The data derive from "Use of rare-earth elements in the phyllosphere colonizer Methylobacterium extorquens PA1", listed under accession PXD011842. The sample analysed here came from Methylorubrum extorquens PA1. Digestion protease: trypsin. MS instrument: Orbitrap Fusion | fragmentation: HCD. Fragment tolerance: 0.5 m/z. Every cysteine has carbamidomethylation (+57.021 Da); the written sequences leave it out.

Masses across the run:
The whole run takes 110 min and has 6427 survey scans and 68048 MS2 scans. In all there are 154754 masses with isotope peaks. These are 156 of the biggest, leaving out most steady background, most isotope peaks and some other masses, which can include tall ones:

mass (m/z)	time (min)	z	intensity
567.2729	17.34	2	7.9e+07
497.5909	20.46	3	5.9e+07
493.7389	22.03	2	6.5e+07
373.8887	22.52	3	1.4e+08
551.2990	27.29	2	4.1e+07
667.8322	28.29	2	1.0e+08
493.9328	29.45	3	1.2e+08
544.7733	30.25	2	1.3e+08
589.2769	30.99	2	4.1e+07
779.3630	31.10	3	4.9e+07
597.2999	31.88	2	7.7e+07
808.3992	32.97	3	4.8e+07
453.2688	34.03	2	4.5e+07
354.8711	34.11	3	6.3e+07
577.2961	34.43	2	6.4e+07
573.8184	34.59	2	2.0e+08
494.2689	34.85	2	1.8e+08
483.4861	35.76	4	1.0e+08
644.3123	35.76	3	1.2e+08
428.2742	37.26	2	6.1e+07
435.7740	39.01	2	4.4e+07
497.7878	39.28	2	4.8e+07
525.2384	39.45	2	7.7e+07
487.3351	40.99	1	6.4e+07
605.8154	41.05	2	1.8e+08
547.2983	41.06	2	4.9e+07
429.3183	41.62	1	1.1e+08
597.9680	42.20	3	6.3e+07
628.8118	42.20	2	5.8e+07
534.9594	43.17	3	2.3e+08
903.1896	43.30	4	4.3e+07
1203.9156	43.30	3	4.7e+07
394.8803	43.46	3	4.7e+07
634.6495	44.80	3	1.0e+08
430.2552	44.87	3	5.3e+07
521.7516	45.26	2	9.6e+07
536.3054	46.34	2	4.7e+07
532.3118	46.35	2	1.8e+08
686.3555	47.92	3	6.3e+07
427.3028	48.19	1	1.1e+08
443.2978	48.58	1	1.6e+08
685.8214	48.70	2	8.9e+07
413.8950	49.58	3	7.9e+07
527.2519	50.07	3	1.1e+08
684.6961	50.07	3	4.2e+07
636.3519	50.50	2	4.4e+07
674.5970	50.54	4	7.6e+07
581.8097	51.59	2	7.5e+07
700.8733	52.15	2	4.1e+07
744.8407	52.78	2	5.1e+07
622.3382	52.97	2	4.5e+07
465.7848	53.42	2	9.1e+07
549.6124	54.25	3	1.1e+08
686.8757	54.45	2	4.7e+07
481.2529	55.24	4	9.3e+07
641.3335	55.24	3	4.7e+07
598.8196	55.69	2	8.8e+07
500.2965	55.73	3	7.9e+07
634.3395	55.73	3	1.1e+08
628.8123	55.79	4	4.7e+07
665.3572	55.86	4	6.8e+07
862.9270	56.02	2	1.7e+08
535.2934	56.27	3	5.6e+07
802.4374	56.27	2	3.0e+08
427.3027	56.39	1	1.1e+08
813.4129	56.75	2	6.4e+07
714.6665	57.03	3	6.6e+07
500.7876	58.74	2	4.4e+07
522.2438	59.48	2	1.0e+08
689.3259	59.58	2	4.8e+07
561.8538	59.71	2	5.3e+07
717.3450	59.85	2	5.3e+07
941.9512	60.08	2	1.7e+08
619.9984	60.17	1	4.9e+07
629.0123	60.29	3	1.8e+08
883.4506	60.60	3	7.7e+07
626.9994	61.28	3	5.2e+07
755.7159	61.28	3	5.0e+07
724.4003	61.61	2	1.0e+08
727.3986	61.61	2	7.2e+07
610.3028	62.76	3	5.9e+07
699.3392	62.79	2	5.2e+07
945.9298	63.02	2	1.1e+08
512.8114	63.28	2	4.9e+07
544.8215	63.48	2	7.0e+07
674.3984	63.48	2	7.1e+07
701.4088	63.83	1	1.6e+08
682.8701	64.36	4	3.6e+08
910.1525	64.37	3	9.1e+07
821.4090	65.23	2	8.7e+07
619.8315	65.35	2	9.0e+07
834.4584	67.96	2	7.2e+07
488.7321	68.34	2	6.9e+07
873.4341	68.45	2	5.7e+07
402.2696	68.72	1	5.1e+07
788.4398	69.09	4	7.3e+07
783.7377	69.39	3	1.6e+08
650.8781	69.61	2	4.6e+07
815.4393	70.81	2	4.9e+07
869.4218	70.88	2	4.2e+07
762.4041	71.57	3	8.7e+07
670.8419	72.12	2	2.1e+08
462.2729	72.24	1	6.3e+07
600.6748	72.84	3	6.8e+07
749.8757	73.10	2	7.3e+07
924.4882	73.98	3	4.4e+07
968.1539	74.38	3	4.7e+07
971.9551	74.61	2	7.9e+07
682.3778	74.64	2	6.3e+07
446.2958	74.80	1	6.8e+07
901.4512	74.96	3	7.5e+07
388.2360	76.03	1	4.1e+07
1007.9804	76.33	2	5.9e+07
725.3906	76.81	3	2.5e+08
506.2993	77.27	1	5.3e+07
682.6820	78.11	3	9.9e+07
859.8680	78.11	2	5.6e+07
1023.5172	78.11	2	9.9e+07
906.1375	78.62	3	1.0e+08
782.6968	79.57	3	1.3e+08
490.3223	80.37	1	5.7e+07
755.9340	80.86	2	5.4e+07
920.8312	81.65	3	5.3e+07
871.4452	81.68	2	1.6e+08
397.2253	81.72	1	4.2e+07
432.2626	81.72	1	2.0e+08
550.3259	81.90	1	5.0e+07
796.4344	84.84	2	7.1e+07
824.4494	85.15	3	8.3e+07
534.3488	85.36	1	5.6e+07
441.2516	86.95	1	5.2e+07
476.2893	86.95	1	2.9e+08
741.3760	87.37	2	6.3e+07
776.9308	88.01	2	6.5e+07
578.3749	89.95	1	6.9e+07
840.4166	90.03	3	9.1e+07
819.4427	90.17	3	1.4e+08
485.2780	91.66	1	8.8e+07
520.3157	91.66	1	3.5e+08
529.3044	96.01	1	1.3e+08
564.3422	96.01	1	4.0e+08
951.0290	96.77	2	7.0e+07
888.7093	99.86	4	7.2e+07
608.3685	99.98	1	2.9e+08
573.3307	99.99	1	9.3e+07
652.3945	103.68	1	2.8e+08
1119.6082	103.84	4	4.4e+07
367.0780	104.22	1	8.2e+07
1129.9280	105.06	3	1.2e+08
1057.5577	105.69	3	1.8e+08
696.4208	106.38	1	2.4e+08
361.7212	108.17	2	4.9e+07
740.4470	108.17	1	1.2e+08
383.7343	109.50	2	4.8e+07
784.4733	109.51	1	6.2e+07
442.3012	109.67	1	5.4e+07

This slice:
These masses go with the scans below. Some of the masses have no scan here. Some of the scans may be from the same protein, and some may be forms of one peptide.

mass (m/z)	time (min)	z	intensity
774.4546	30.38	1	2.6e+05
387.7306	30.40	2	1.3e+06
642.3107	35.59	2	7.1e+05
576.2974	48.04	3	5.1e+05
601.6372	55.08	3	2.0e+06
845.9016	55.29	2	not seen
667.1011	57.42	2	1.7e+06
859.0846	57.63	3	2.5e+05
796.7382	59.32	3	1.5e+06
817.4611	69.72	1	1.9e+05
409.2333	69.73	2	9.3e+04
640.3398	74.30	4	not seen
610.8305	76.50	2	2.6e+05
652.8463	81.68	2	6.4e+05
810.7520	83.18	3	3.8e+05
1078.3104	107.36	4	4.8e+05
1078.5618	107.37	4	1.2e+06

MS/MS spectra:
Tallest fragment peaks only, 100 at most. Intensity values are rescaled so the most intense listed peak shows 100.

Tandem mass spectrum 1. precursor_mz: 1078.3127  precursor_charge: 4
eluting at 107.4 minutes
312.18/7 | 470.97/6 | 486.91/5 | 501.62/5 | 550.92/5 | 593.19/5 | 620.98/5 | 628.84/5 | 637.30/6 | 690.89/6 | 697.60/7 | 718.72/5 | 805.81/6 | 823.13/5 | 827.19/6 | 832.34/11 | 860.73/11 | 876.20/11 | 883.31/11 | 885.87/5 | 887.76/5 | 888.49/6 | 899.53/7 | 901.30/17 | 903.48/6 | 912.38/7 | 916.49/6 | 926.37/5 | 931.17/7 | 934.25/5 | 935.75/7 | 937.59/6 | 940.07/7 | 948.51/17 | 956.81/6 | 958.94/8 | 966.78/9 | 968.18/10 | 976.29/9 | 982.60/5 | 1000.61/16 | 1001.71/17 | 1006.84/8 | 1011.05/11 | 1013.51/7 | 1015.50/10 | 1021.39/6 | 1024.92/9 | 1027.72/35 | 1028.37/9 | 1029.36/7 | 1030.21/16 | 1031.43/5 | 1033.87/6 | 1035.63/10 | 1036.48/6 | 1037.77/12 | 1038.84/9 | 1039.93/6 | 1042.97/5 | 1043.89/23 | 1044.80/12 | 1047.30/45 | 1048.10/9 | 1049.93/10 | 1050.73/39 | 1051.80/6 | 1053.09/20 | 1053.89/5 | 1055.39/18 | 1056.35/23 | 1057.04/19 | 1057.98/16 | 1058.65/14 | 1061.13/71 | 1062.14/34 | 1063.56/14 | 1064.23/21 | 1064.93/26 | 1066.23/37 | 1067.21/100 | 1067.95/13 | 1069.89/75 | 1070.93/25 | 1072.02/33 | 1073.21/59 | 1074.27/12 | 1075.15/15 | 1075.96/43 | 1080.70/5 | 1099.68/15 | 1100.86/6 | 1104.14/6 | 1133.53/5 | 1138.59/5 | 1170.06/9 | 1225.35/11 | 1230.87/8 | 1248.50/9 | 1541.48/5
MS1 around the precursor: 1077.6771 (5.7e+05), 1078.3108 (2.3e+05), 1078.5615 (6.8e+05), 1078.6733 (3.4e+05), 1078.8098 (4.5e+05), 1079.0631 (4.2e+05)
Interpretation: KAQVMVDEVVMPTLSENYDDLLAIQALSFASVLSKEDLK, 45%
Protein: DUF2059 domain-containing protein (KEC54_11435, A0A2N9ATA8, Methylorubrum extorquens), if the peptide is right
Ion assignments:
| m/z | ion |
|---|---|
| 832.34 | y7 |
| 1138.59 | y21(2+) |
| 1027.72 | y28(3+) |
| 901.30 | b8 |
| 1099.68 | b10 |
| 1075.96 | b19(2+) |
| 883.31 | b8-18 |
| 982.60 | b9-18 |
| 1000.61 | b9 or y9-18 |
| 1100.86 | b10 iso1 |

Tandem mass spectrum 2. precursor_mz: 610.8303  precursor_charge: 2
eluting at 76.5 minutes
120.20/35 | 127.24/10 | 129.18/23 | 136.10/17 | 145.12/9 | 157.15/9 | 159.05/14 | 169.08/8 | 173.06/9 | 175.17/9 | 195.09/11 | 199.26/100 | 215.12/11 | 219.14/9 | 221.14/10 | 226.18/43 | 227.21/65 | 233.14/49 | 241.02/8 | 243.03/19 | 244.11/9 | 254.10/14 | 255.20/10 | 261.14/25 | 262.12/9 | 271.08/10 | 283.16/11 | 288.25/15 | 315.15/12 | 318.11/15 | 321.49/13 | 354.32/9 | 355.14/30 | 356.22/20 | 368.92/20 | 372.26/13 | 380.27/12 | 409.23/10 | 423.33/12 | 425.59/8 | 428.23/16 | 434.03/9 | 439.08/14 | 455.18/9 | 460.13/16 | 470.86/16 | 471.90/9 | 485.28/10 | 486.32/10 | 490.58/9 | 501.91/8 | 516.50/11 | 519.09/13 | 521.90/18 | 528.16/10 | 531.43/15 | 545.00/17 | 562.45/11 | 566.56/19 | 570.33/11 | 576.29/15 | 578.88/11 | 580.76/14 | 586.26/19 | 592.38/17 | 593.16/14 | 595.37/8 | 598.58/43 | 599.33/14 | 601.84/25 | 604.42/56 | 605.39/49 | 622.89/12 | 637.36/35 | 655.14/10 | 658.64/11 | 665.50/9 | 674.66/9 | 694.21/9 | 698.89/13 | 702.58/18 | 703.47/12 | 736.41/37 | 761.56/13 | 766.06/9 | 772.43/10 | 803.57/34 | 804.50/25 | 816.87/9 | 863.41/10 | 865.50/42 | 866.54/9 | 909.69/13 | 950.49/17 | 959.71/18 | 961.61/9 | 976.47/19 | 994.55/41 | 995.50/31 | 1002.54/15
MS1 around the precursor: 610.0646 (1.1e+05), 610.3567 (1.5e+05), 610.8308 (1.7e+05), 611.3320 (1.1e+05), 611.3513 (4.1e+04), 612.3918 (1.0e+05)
Interpretation: LLEEVDRFSL, 99%
Protein: Creatininase family protein (KEC54_12135, A0AAX3WMU4, Methylorubrum extorquens)
Ion assignments:
| m/z | ion |
|---|---|
| 219.14 | y2 |
| 637.36 | y5 |
| 736.41 | y6 |
| 368.92 | y6(2+) |
| 865.50 | y7 |
| 994.55 | y8 |
| 227.21 | b2 |
| 356.22 | b3 |
| 485.28 | b4 |
| 1002.54 | b8 |
| 976.47 | y8-18 |
| 199.26 | a2 |
| 601.84 | precursor-18(2+) |
| 120.20 | Imm-F |
| 866.54 | y7 iso1 |
| 995.50 | y8 iso1 |

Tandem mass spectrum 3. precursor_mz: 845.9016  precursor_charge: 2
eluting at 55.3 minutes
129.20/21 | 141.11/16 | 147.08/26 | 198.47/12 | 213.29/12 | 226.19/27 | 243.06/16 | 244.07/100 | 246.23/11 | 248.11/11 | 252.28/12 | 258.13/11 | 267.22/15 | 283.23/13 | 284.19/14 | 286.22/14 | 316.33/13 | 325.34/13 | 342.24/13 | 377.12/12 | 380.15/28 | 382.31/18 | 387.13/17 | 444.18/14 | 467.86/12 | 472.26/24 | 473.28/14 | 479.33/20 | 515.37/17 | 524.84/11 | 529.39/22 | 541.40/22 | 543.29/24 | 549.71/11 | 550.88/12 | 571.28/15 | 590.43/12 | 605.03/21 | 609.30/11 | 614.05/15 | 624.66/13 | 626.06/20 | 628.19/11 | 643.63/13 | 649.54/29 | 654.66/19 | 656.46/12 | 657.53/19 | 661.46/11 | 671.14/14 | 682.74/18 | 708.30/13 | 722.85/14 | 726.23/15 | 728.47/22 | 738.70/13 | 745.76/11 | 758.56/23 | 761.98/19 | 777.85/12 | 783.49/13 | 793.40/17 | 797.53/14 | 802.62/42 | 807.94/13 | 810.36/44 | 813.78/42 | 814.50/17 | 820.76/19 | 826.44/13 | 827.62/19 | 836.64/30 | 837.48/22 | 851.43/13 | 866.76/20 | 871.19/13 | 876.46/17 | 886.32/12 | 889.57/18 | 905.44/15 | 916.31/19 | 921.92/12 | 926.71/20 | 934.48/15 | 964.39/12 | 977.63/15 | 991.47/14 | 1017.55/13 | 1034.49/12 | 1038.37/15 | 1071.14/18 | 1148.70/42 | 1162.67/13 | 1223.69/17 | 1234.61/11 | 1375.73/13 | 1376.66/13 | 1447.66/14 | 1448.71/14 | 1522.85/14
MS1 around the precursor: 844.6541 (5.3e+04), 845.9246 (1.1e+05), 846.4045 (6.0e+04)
Interpretation: APM(ox)AGVMQQMGLTDPK, 98%
Protein: DUF2059 domain-containing protein (KEC54_11435, A0A2N9ATA8, Methylorubrum extorquens)
Ion assignments:
| m/z | ion |
|---|---|
| 147.08 | y1 |
| 244.07 | y2 |
| 889.57 | y8 |
| 1017.55 | y9 |
| 1148.70 | y10 |
| 1375.73 | y13 |
| 1522.85 | y14 |
| 761.98 | y14(2+) |
| 810.36 | y15(2+) |
| 316.33 | b3 |
| 387.13 | b4 |
| 444.18 | b5 |
| 543.29 | b6 |
| 802.62 | b8 |
| 1447.66 | b14 |
| 129.20 | y1-18 |
| 226.19 | y2-18 |
| 656.46 | b7-18 |
| 141.11 | a2 |
| 515.37 | a6 |
| 836.64 | precursor-18(2+) |
| 1376.66 | y13 iso1 |
| 1448.71 | b14 iso1 |

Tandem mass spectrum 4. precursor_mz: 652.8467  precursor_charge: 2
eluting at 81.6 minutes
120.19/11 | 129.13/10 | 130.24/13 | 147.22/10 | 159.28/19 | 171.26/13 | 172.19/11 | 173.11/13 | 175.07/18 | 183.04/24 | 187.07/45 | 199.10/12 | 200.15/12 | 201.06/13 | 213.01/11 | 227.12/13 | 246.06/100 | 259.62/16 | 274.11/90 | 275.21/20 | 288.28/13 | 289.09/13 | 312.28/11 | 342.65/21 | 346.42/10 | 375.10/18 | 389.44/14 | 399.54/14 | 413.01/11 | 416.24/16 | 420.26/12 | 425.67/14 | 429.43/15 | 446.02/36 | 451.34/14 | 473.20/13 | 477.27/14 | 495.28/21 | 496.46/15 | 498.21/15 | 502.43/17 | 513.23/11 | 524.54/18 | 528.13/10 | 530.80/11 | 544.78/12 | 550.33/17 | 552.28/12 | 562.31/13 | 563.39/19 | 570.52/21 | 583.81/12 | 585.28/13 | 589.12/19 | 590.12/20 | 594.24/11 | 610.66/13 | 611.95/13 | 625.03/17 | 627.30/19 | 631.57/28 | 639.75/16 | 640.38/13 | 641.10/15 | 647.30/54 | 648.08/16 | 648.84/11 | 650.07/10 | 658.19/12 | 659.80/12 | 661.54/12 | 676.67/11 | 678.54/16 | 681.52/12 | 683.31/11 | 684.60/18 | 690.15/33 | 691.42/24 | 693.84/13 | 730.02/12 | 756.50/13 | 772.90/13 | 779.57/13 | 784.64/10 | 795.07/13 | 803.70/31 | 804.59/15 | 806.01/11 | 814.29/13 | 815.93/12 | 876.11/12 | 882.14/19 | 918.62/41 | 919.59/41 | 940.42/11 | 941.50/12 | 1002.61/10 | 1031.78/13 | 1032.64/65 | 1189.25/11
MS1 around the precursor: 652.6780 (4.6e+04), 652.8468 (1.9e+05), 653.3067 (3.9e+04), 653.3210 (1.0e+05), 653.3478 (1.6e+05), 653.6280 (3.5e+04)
Interpretation: SWLDLTTAEIR, 99%
Protein: Creatininase family protein (KEC54_12135, A0AAX3WMU4, Methylorubrum extorquens)
Ion assignments:
| m/z | ion |
|---|---|
| 175.07 | y1 |
| 288.28 | y2 |
| 589.12 | y5 |
| 690.15 | y6 |
| 803.70 | y7 |
| 918.62 | y8 |
| 274.11 | b2 |
| 246.06 | a2 |
| 804.59 | y7 iso1 |

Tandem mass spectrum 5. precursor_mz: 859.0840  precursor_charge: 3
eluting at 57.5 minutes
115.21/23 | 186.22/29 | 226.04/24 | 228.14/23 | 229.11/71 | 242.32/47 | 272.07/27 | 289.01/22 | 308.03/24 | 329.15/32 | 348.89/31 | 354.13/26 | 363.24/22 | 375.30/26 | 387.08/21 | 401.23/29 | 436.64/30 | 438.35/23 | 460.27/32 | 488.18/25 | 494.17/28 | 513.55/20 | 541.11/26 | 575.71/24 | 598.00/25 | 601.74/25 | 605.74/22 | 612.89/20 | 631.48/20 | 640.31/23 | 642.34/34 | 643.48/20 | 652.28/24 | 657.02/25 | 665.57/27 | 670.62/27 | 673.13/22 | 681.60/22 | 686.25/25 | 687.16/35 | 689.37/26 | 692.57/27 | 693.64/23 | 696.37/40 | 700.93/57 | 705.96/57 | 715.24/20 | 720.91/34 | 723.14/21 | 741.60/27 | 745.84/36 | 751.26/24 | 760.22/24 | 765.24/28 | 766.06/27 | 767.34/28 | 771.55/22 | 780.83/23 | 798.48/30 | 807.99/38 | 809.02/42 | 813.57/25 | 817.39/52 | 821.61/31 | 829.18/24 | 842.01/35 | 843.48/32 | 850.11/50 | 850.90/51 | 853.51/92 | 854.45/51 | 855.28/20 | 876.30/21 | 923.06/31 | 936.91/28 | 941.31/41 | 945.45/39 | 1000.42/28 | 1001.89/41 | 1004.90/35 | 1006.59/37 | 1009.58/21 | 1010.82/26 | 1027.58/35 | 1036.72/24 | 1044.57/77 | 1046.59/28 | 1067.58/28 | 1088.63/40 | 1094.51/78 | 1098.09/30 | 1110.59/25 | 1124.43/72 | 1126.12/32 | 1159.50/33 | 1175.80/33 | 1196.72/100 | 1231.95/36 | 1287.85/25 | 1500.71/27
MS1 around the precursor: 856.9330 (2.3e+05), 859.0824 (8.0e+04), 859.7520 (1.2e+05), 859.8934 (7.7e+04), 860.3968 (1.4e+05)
Interpretation: LAGFVAQAYRDHAEGSMEEIAPGR, 99%
Protein: Peroxiredoxin (BK022_14740, A0A1S1P4S2, Methylorubrum extorquens)
Ion assignments:
| m/z | ion |
|---|---|
| 329.15 | y3 |
| 513.55 | y5 |
| 642.34 | y6 |
| 771.55 | y7 |
| 1046.59 | y10 |
| 673.13 | y18(3+) |
| 1044.57 | y19(2+) |
| 1094.51 | y20(2+) |
| 1231.95 | y23(2+) |
| 821.61 | y23(3+) |
| 242.32 | b3 |
| 488.18 | b5 |
| 665.57 | b12(2+) |
| 700.93 | b13(2+) |
| 765.24 | b14(2+) |
| 1088.63 | b20(2+) |
| 1124.43 | b21(2+) |
| 692.57 | y13(2+) or b13-17(2+) |

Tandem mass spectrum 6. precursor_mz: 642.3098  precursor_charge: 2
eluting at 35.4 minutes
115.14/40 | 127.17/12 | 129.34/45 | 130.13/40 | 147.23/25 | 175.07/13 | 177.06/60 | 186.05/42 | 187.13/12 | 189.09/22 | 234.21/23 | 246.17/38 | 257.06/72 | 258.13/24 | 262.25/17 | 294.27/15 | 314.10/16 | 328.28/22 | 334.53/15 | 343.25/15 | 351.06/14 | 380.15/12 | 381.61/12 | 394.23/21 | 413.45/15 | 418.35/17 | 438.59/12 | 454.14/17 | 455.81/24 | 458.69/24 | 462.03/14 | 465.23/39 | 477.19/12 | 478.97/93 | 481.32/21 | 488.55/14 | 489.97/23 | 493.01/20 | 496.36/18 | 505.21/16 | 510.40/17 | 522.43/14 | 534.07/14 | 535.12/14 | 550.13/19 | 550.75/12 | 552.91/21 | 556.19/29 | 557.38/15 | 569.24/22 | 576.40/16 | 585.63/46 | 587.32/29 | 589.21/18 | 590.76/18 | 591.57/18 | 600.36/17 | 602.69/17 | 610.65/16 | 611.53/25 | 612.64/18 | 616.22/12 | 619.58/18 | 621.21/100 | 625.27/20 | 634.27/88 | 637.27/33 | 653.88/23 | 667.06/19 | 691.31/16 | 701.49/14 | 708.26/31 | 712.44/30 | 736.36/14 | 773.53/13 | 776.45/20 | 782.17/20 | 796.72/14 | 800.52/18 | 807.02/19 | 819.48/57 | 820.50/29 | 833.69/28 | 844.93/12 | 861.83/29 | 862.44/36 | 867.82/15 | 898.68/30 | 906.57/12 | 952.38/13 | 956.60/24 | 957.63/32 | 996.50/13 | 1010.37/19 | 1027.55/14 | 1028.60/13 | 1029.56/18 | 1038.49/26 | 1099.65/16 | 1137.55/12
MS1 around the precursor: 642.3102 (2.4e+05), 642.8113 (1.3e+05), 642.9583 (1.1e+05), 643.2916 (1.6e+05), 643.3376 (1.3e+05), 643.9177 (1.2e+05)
Interpretation: (carb)-AAAAHGWSNEVK, 90%
Protein: DUF2059 domain-containing protein (KEC54_11435, A0A2N9ATA8, Methylorubrum extorquens)
Ion assignments:
| m/z | ion |
|---|---|
| 147.23 | y1 |
| 246.17 | y2 |
| 576.40 | y5 |
| 819.48 | y7 |
| 956.60 | y8 |
| 478.97 | y8(2+) |
| 1027.55 | y9 |
| 585.63 | y11(2+) |
| 115.14 | b1 |
| 186.05 | b2 |
| 257.06 | b3 |
| 328.28 | b4 |
| 465.23 | b5 |
| 522.43 | b6 |
| 708.26 | b7 |
| 1038.49 | b10 |
| 1137.55 | b11 |
| 634.27 | precursor-17(2+) |
| 820.50 | y7 iso1 |

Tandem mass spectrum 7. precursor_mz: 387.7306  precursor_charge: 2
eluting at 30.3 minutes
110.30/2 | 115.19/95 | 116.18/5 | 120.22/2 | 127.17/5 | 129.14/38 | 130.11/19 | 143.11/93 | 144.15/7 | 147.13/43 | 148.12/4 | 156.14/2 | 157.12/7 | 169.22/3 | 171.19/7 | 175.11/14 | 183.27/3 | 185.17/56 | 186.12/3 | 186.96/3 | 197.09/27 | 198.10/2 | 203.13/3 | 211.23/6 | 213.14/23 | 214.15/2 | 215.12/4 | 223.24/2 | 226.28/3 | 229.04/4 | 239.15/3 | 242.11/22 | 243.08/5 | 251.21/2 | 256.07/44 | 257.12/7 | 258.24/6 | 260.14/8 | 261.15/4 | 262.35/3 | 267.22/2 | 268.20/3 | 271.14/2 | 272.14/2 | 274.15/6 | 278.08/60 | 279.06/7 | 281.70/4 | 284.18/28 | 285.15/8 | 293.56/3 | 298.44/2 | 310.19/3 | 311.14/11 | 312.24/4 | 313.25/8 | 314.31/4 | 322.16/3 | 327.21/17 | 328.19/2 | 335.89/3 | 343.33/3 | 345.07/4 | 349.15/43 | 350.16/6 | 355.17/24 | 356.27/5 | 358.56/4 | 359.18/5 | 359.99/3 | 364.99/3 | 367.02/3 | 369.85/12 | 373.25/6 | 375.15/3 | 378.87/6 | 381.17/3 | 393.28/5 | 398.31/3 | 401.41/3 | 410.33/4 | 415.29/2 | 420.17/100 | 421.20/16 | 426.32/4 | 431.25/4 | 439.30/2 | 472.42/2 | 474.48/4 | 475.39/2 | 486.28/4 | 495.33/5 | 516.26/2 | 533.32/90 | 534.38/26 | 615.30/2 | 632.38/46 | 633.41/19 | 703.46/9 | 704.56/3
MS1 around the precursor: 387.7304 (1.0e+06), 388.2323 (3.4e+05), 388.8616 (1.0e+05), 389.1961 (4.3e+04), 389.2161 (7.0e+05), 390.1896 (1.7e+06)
Interpretation: AAVLAAMK, 99%
Protein: DUF2059 domain-containing protein (KEC54_11435, A0A2N9ATA8, Methylorubrum extorquens)
Ion assignments:
| m/z | ion |
|---|---|
| 147.13 | y1 |
| 278.08 | y2 |
| 349.15 | y3 |
| 420.17 | y4 |
| 533.32 | y5 |
| 632.38 | y6 |
| 703.46 | y7 |
| 143.11 | b2 |
| 242.11 | b3 |
| 355.17 | b4 |
| 426.32 | b5 |
| 129.14 | y1-18 |
| 260.14 | y2-18 |
| 516.26 | y5-17 |
| 615.30 | y6-17 |
| 115.19 | a2 |
| 327.21 | a4 |
| 350.16 | y3 iso1 |
| 356.27 | b4 iso1 |
| 421.20 | y4 iso1 |
| 534.38 | y5 iso1 |
| 633.41 | y6 iso1 |
| 704.56 | y7 iso1 |

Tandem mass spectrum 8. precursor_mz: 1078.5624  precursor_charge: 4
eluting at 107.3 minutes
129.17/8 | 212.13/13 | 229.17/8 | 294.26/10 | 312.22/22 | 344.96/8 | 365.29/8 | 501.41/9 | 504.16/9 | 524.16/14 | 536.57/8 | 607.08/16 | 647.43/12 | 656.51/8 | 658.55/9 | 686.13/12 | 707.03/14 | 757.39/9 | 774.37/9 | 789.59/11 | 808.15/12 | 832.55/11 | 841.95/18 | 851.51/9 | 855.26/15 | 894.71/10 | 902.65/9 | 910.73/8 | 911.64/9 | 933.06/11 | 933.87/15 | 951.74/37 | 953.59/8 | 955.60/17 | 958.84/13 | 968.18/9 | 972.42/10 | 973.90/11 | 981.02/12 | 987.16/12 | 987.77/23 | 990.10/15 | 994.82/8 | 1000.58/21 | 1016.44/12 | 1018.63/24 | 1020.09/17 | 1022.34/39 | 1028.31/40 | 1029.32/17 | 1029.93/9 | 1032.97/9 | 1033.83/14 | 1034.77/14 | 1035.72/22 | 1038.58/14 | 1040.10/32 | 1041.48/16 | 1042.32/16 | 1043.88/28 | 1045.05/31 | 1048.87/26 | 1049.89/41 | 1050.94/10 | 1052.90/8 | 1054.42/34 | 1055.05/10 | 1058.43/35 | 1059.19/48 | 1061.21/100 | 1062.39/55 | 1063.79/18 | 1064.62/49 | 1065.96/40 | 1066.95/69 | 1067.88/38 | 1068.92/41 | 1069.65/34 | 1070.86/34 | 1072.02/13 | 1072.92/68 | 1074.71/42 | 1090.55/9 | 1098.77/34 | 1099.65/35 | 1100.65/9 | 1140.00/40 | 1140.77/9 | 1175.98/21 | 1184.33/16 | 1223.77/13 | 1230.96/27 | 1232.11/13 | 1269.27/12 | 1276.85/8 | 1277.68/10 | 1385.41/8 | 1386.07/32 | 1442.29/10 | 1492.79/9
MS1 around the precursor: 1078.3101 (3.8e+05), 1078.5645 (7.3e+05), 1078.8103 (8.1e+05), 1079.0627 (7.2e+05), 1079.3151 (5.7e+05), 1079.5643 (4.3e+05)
Interpretation: unidentified

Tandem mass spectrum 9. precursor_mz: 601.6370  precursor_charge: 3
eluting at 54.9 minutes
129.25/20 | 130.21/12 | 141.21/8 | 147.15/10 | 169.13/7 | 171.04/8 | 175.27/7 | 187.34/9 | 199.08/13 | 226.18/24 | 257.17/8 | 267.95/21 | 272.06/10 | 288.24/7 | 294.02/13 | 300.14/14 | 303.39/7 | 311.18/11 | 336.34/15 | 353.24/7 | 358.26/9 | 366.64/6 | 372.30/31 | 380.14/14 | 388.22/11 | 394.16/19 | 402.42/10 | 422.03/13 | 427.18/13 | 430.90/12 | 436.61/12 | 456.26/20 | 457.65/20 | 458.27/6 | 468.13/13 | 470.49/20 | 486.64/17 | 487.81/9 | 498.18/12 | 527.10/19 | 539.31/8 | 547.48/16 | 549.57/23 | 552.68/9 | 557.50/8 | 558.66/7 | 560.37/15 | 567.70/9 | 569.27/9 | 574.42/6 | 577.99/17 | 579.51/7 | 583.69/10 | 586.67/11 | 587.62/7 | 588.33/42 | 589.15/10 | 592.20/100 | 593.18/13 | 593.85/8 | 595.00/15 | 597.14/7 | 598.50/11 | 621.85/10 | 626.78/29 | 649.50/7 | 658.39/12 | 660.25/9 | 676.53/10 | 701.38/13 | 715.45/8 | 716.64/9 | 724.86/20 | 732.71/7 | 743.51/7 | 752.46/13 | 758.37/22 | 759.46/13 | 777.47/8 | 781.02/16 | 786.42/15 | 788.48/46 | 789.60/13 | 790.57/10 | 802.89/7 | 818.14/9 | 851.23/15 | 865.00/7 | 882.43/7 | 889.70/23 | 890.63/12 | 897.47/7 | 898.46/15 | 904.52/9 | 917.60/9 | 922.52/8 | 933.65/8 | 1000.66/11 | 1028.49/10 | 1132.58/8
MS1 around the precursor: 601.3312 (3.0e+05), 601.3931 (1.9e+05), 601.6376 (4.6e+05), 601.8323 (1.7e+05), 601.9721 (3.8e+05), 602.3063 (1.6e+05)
Interpretation: APMAGVMQQMGLTDPKK, 99%
Protein: DUF2059 domain-containing protein (KEC54_11435, A0A2N9ATA8, Methylorubrum extorquens)
Ion assignments:
| m/z | ion |
|---|---|
| 147.15 | y1 |
| 372.30 | y3 |
| 588.33 | y5 |
| 701.38 | y6 |
| 758.37 | y7 |
| 752.46 | y14(2+) |
| 818.14 | y15(2+) |
| 169.13 | b2 |
| 300.14 | b3 |
| 658.39 | b7 |
| 786.42 | b8 |
| 457.65 | b9(2+) |
| 257.17 | y2-18 |
| 743.51 | y14-18(2+) |
| 353.24 | b4-18 |
| 897.47 | b9-17 |
| 141.21 | a2 |
| 272.06 | a3 |
| 716.64 | b14(2+) or y13(2+) |
| 589.15 | y5 iso1 |
| 759.46 | y7 iso1 |

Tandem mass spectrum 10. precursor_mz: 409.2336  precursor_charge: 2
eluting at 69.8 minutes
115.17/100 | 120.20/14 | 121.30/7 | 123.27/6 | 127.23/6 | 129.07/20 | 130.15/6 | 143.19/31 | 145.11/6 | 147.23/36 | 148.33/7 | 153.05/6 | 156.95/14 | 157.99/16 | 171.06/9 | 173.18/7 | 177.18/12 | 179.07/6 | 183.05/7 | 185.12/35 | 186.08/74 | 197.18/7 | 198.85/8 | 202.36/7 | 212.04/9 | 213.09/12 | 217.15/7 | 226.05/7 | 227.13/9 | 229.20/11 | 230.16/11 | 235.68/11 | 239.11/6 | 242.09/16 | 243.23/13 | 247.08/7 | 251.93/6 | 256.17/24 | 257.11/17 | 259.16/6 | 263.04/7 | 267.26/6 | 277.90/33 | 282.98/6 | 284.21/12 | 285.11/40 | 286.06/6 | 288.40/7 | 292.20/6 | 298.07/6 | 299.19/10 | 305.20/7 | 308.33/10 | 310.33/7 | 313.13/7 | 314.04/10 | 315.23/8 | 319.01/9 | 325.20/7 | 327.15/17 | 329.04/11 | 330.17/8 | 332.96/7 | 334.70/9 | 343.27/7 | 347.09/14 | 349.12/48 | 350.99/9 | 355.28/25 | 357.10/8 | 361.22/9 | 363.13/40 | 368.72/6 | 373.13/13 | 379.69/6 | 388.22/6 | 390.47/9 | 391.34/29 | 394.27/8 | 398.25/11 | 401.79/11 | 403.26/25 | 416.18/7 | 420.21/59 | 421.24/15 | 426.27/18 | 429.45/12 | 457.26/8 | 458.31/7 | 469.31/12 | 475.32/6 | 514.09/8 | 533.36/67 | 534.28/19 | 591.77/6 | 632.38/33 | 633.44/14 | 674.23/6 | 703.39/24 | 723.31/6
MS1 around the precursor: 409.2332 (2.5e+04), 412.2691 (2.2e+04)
Against scan 7, this peptide measures about 43.01 Da heavier. The peaks in common include that scan's y1, y3, y4, y5, y6 and y7. Moved by the same mass: that scan's b2 to 186.08, b3 to 285.11, b4 to 398.25, b5 to 469.31.
Interpretation: (carb)-AAVLAAMK, 85%
Protein: DUF2059 domain-containing protein (KEC54_11435, A0A2N9ATA8, Methylorubrum extorquens)
Ion assignments:
| m/z | ion |
|---|---|
| 147.23 | y1 |
| 349.12 | y3 |
| 420.21 | y4 |
| 533.36 | y5 |
| 632.38 | y6 |
| 703.39 | y7 |
| 115.17 | b1 |
| 186.08 | b2 |
| 285.11 | b3 |
| 398.25 | b4 |
| 469.31 | b5 |
| 129.07 | y1-18 |
| 157.99 | a2 |
| 421.24 | y4 iso1 |
| 534.28 | y5 iso1 |
| 633.44 | y6 iso1 |

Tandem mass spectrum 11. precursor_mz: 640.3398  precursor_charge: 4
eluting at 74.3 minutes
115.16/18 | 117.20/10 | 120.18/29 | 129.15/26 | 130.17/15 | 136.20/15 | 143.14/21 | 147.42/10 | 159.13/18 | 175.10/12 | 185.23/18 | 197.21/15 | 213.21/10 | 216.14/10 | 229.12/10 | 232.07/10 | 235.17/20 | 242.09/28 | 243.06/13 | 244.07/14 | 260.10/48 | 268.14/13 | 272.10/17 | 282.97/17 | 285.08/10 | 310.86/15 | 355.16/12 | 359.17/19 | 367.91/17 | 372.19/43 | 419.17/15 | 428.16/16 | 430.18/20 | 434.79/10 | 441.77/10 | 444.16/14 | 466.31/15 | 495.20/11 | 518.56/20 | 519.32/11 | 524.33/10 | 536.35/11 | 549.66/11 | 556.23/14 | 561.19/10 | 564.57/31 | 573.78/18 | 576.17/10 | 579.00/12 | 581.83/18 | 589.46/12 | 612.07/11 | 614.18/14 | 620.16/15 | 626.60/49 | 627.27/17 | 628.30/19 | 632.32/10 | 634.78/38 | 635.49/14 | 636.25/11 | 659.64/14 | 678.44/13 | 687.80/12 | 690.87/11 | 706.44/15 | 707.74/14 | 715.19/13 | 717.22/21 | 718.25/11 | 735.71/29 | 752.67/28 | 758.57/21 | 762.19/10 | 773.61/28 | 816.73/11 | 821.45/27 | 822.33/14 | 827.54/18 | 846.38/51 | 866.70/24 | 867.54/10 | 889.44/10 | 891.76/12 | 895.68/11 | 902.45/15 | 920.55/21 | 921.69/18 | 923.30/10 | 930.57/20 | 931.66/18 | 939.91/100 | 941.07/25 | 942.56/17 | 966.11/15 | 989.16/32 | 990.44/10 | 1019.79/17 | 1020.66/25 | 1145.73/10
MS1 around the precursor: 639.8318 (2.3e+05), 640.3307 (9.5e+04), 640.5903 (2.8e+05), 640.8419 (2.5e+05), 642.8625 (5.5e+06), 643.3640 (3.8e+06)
Against scan 9, this peptide measures about 755.44 Da heavier. Shared peaks include scan 9's y3, y7 and y14(2+).
Interpretation: AAVLAAMKAPMAGVMQQMGLTDPKK, 99%
Protein: DUF2059 domain-containing protein (KEC54_11435, A0A2N9ATA8, Methylorubrum extorquens)
Ion assignments:
| m/z | ion |
|---|---|
| 372.19 | y3 |
| 758.57 | y7 |
| 889.44 | y8 |
| 1145.73 | y10 |
| 752.67 | y14(2+) |
| 866.70 | y16(2+) |
| 966.11 | y18(2+) |
| 143.14 | b2 |
| 242.09 | b3 |
| 628.30 | b7 |
| 827.54 | b9 |
| 115.16 | a2 |

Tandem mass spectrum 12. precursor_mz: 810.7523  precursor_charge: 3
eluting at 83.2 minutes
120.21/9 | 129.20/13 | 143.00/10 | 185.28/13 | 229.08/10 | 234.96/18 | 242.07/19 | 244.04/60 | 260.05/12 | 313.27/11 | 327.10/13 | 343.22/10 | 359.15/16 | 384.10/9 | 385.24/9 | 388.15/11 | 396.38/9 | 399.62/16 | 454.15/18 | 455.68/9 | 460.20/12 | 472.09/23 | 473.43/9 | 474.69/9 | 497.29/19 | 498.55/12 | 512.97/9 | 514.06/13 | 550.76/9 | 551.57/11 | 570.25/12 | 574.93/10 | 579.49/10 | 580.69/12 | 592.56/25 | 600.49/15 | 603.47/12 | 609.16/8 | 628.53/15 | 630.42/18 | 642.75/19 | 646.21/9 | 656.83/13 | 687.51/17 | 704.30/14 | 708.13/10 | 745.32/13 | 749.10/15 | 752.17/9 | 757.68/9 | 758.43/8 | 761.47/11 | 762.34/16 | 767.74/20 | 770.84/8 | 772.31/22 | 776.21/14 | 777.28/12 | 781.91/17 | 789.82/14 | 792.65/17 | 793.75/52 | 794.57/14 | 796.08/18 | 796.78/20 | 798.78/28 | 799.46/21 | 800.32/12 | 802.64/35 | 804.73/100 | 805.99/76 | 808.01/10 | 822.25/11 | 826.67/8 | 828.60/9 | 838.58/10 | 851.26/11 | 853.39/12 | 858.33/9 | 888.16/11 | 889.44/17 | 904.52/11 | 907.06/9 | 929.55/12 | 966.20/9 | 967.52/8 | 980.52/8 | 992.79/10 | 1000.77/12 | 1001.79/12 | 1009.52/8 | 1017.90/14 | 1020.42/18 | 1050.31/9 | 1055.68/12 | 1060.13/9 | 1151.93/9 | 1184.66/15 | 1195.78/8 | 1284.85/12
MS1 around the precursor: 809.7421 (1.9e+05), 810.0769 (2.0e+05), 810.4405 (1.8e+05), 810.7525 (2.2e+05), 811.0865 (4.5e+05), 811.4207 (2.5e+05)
Against scan 11, the neutral mass is about 128.10 Da lighter. Shared peaks include that scan's b2 and b3. Shifted by that mass, divided by the ion's charge: that scan's y3 to 244.04 (y2 here), y7 to 630.42 (y6 here), y8 to 761.47 (y7 here), y16(2+) to 802.64 (y15(2+) here).
Interpretation: AAVLAAMKAPMAGVMQQMGLTDPK, 99%
Protein: DUF2059 domain-containing protein (KEC54_11435, A0A2N9ATA8, Methylorubrum extorquens)
Ion assignments:
| m/z | ion |
|---|---|
| 244.04 | y2 |
| 359.15 | y3 |
| 460.20 | y4 |
| 630.42 | y6 |
| 761.47 | y7 |
| 889.44 | y8 |
| 802.64 | y15(2+) |
| 967.52 | y18(2+) |
| 143.00 | b2 |
| 242.07 | b3 |
| 497.29 | b6 |
| 1055.68 | b11 |
| 592.56 | b13(2+) |
| 929.55 | b19(2+) |
| 793.75 | y15-18(2+) or y15-17(2+) |
| 804.73 | precursor-18(3+) |

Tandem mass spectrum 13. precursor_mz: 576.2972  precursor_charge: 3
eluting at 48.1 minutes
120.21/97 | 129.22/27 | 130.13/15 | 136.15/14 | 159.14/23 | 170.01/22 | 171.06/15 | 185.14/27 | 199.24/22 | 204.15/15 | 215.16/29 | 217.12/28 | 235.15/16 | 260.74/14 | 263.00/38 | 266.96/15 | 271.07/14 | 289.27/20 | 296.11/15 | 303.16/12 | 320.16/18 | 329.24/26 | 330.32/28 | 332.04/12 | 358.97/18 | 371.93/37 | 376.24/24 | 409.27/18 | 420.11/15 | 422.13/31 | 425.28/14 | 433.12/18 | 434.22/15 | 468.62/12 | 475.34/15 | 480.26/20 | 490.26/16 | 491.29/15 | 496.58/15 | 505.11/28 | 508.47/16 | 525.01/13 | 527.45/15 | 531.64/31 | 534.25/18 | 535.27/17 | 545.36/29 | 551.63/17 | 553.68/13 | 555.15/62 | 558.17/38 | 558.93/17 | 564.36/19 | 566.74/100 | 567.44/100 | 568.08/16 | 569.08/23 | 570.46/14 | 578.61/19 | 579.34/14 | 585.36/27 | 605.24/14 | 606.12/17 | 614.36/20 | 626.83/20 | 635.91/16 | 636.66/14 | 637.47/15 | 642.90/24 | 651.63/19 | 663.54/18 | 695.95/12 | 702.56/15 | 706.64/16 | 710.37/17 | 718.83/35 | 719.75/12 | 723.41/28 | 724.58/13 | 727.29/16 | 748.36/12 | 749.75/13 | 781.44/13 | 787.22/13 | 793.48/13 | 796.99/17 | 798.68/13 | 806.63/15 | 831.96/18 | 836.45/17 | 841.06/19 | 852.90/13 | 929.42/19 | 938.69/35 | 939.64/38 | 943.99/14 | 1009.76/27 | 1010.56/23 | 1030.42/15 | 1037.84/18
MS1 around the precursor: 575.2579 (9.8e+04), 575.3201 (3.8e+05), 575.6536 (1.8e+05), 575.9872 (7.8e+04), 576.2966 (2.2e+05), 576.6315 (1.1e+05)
Interpretation: FDGGVELAGSASPHVVGK, 99%
Protein: Peroxiredoxin (BK022_14740, A0A1S1P4S2, Methylorubrum extorquens)
Ion assignments:
| m/z | ion |
|---|---|
| 204.15 | y2 |
| 723.41 | y7 |
| 938.69 | y10 |
| 1009.76 | y11 |
| 626.83 | y13(2+) |
| 320.16 | b3 |
| 663.54 | b14(2+) |
| 120.21 | Imm-F |
| 724.58 | y7 iso1 |

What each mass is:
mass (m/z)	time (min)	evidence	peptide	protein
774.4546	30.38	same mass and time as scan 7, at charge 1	AAVLAAMK	DUF2059 domain-containing protein (A0A2N9ATA8)
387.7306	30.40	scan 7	AAVLAAMK	DUF2059 domain-containing protein (A0A2N9ATA8)
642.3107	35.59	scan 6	(carb)-AAAAHGWSNEVK	DUF2059 domain-containing protein (A0A2N9ATA8)
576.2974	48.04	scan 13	FDGGVELAGSASPHVVGK	Peroxiredoxin (A0A1S1P4S2)
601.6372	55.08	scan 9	APMAGVMQQMGLTDPKK	DUF2059 domain-containing protein (A0A2N9ATA8)
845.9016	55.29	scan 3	APM(ox)AGVMQQMGLTDPK	DUF2059 domain-containing protein (A0A2N9ATA8)
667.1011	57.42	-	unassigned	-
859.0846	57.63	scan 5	LAGFVAQAYRDHAEGSMEEIAPGR	Peroxiredoxin (A0A1S1P4S2)
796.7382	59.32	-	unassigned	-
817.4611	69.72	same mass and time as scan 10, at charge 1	(carb)-AAVLAAMK	DUF2059 domain-containing protein (A0A2N9ATA8)
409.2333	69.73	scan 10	(carb)-AAVLAAMK	DUF2059 domain-containing protein (A0A2N9ATA8)
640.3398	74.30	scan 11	AAVLAAMKAPMAGVMQQMGLTDPKK	DUF2059 domain-containing protein (A0A2N9ATA8)
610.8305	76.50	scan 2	LLEEVDRFSL	Creatininase family protein (A0AAX3WMU4)
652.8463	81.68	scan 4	SWLDLTTAEIR	Creatininase family protein (A0AAX3WMU4)
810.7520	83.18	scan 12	AAVLAAMKAPMAGVMQQMGLTDPK	DUF2059 domain-containing protein (A0A2N9ATA8)
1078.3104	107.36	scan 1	KAQVMVDEVVMPTLSENYDDLLAIQALSFASVLSKEDLK (only a guess)	DUF2059 domain-containing protein (A0A2N9ATA8), if the peptide is right
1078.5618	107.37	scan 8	unassigned	-

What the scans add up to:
- Scans 2 and 4: 2 peptides of Creatininase family protein (KEC54_12135, A0AAX3WMU4, Methylorubrum extorquens). These scans cover residues 5-15 and 249-258 of its 258 residues.
- Scans 3, 6, 7, 9, 10, 11 and 12: 6 peptides of DUF2059 domain-containing protein (KEC54_11435, A0A2N9ATA8, Methylorubrum extorquens). These scans cover residues 62-86 and 171-182 of its 184 residues. Scan 1 may belong here too.
- Scans 5 and 13: 2 peptides of Peroxiredoxin (BK022_14740, A0A1S1P4S2, Methylorubrum extorquens). These scans cover residues 31-48 and 79-102 of its 150 residues.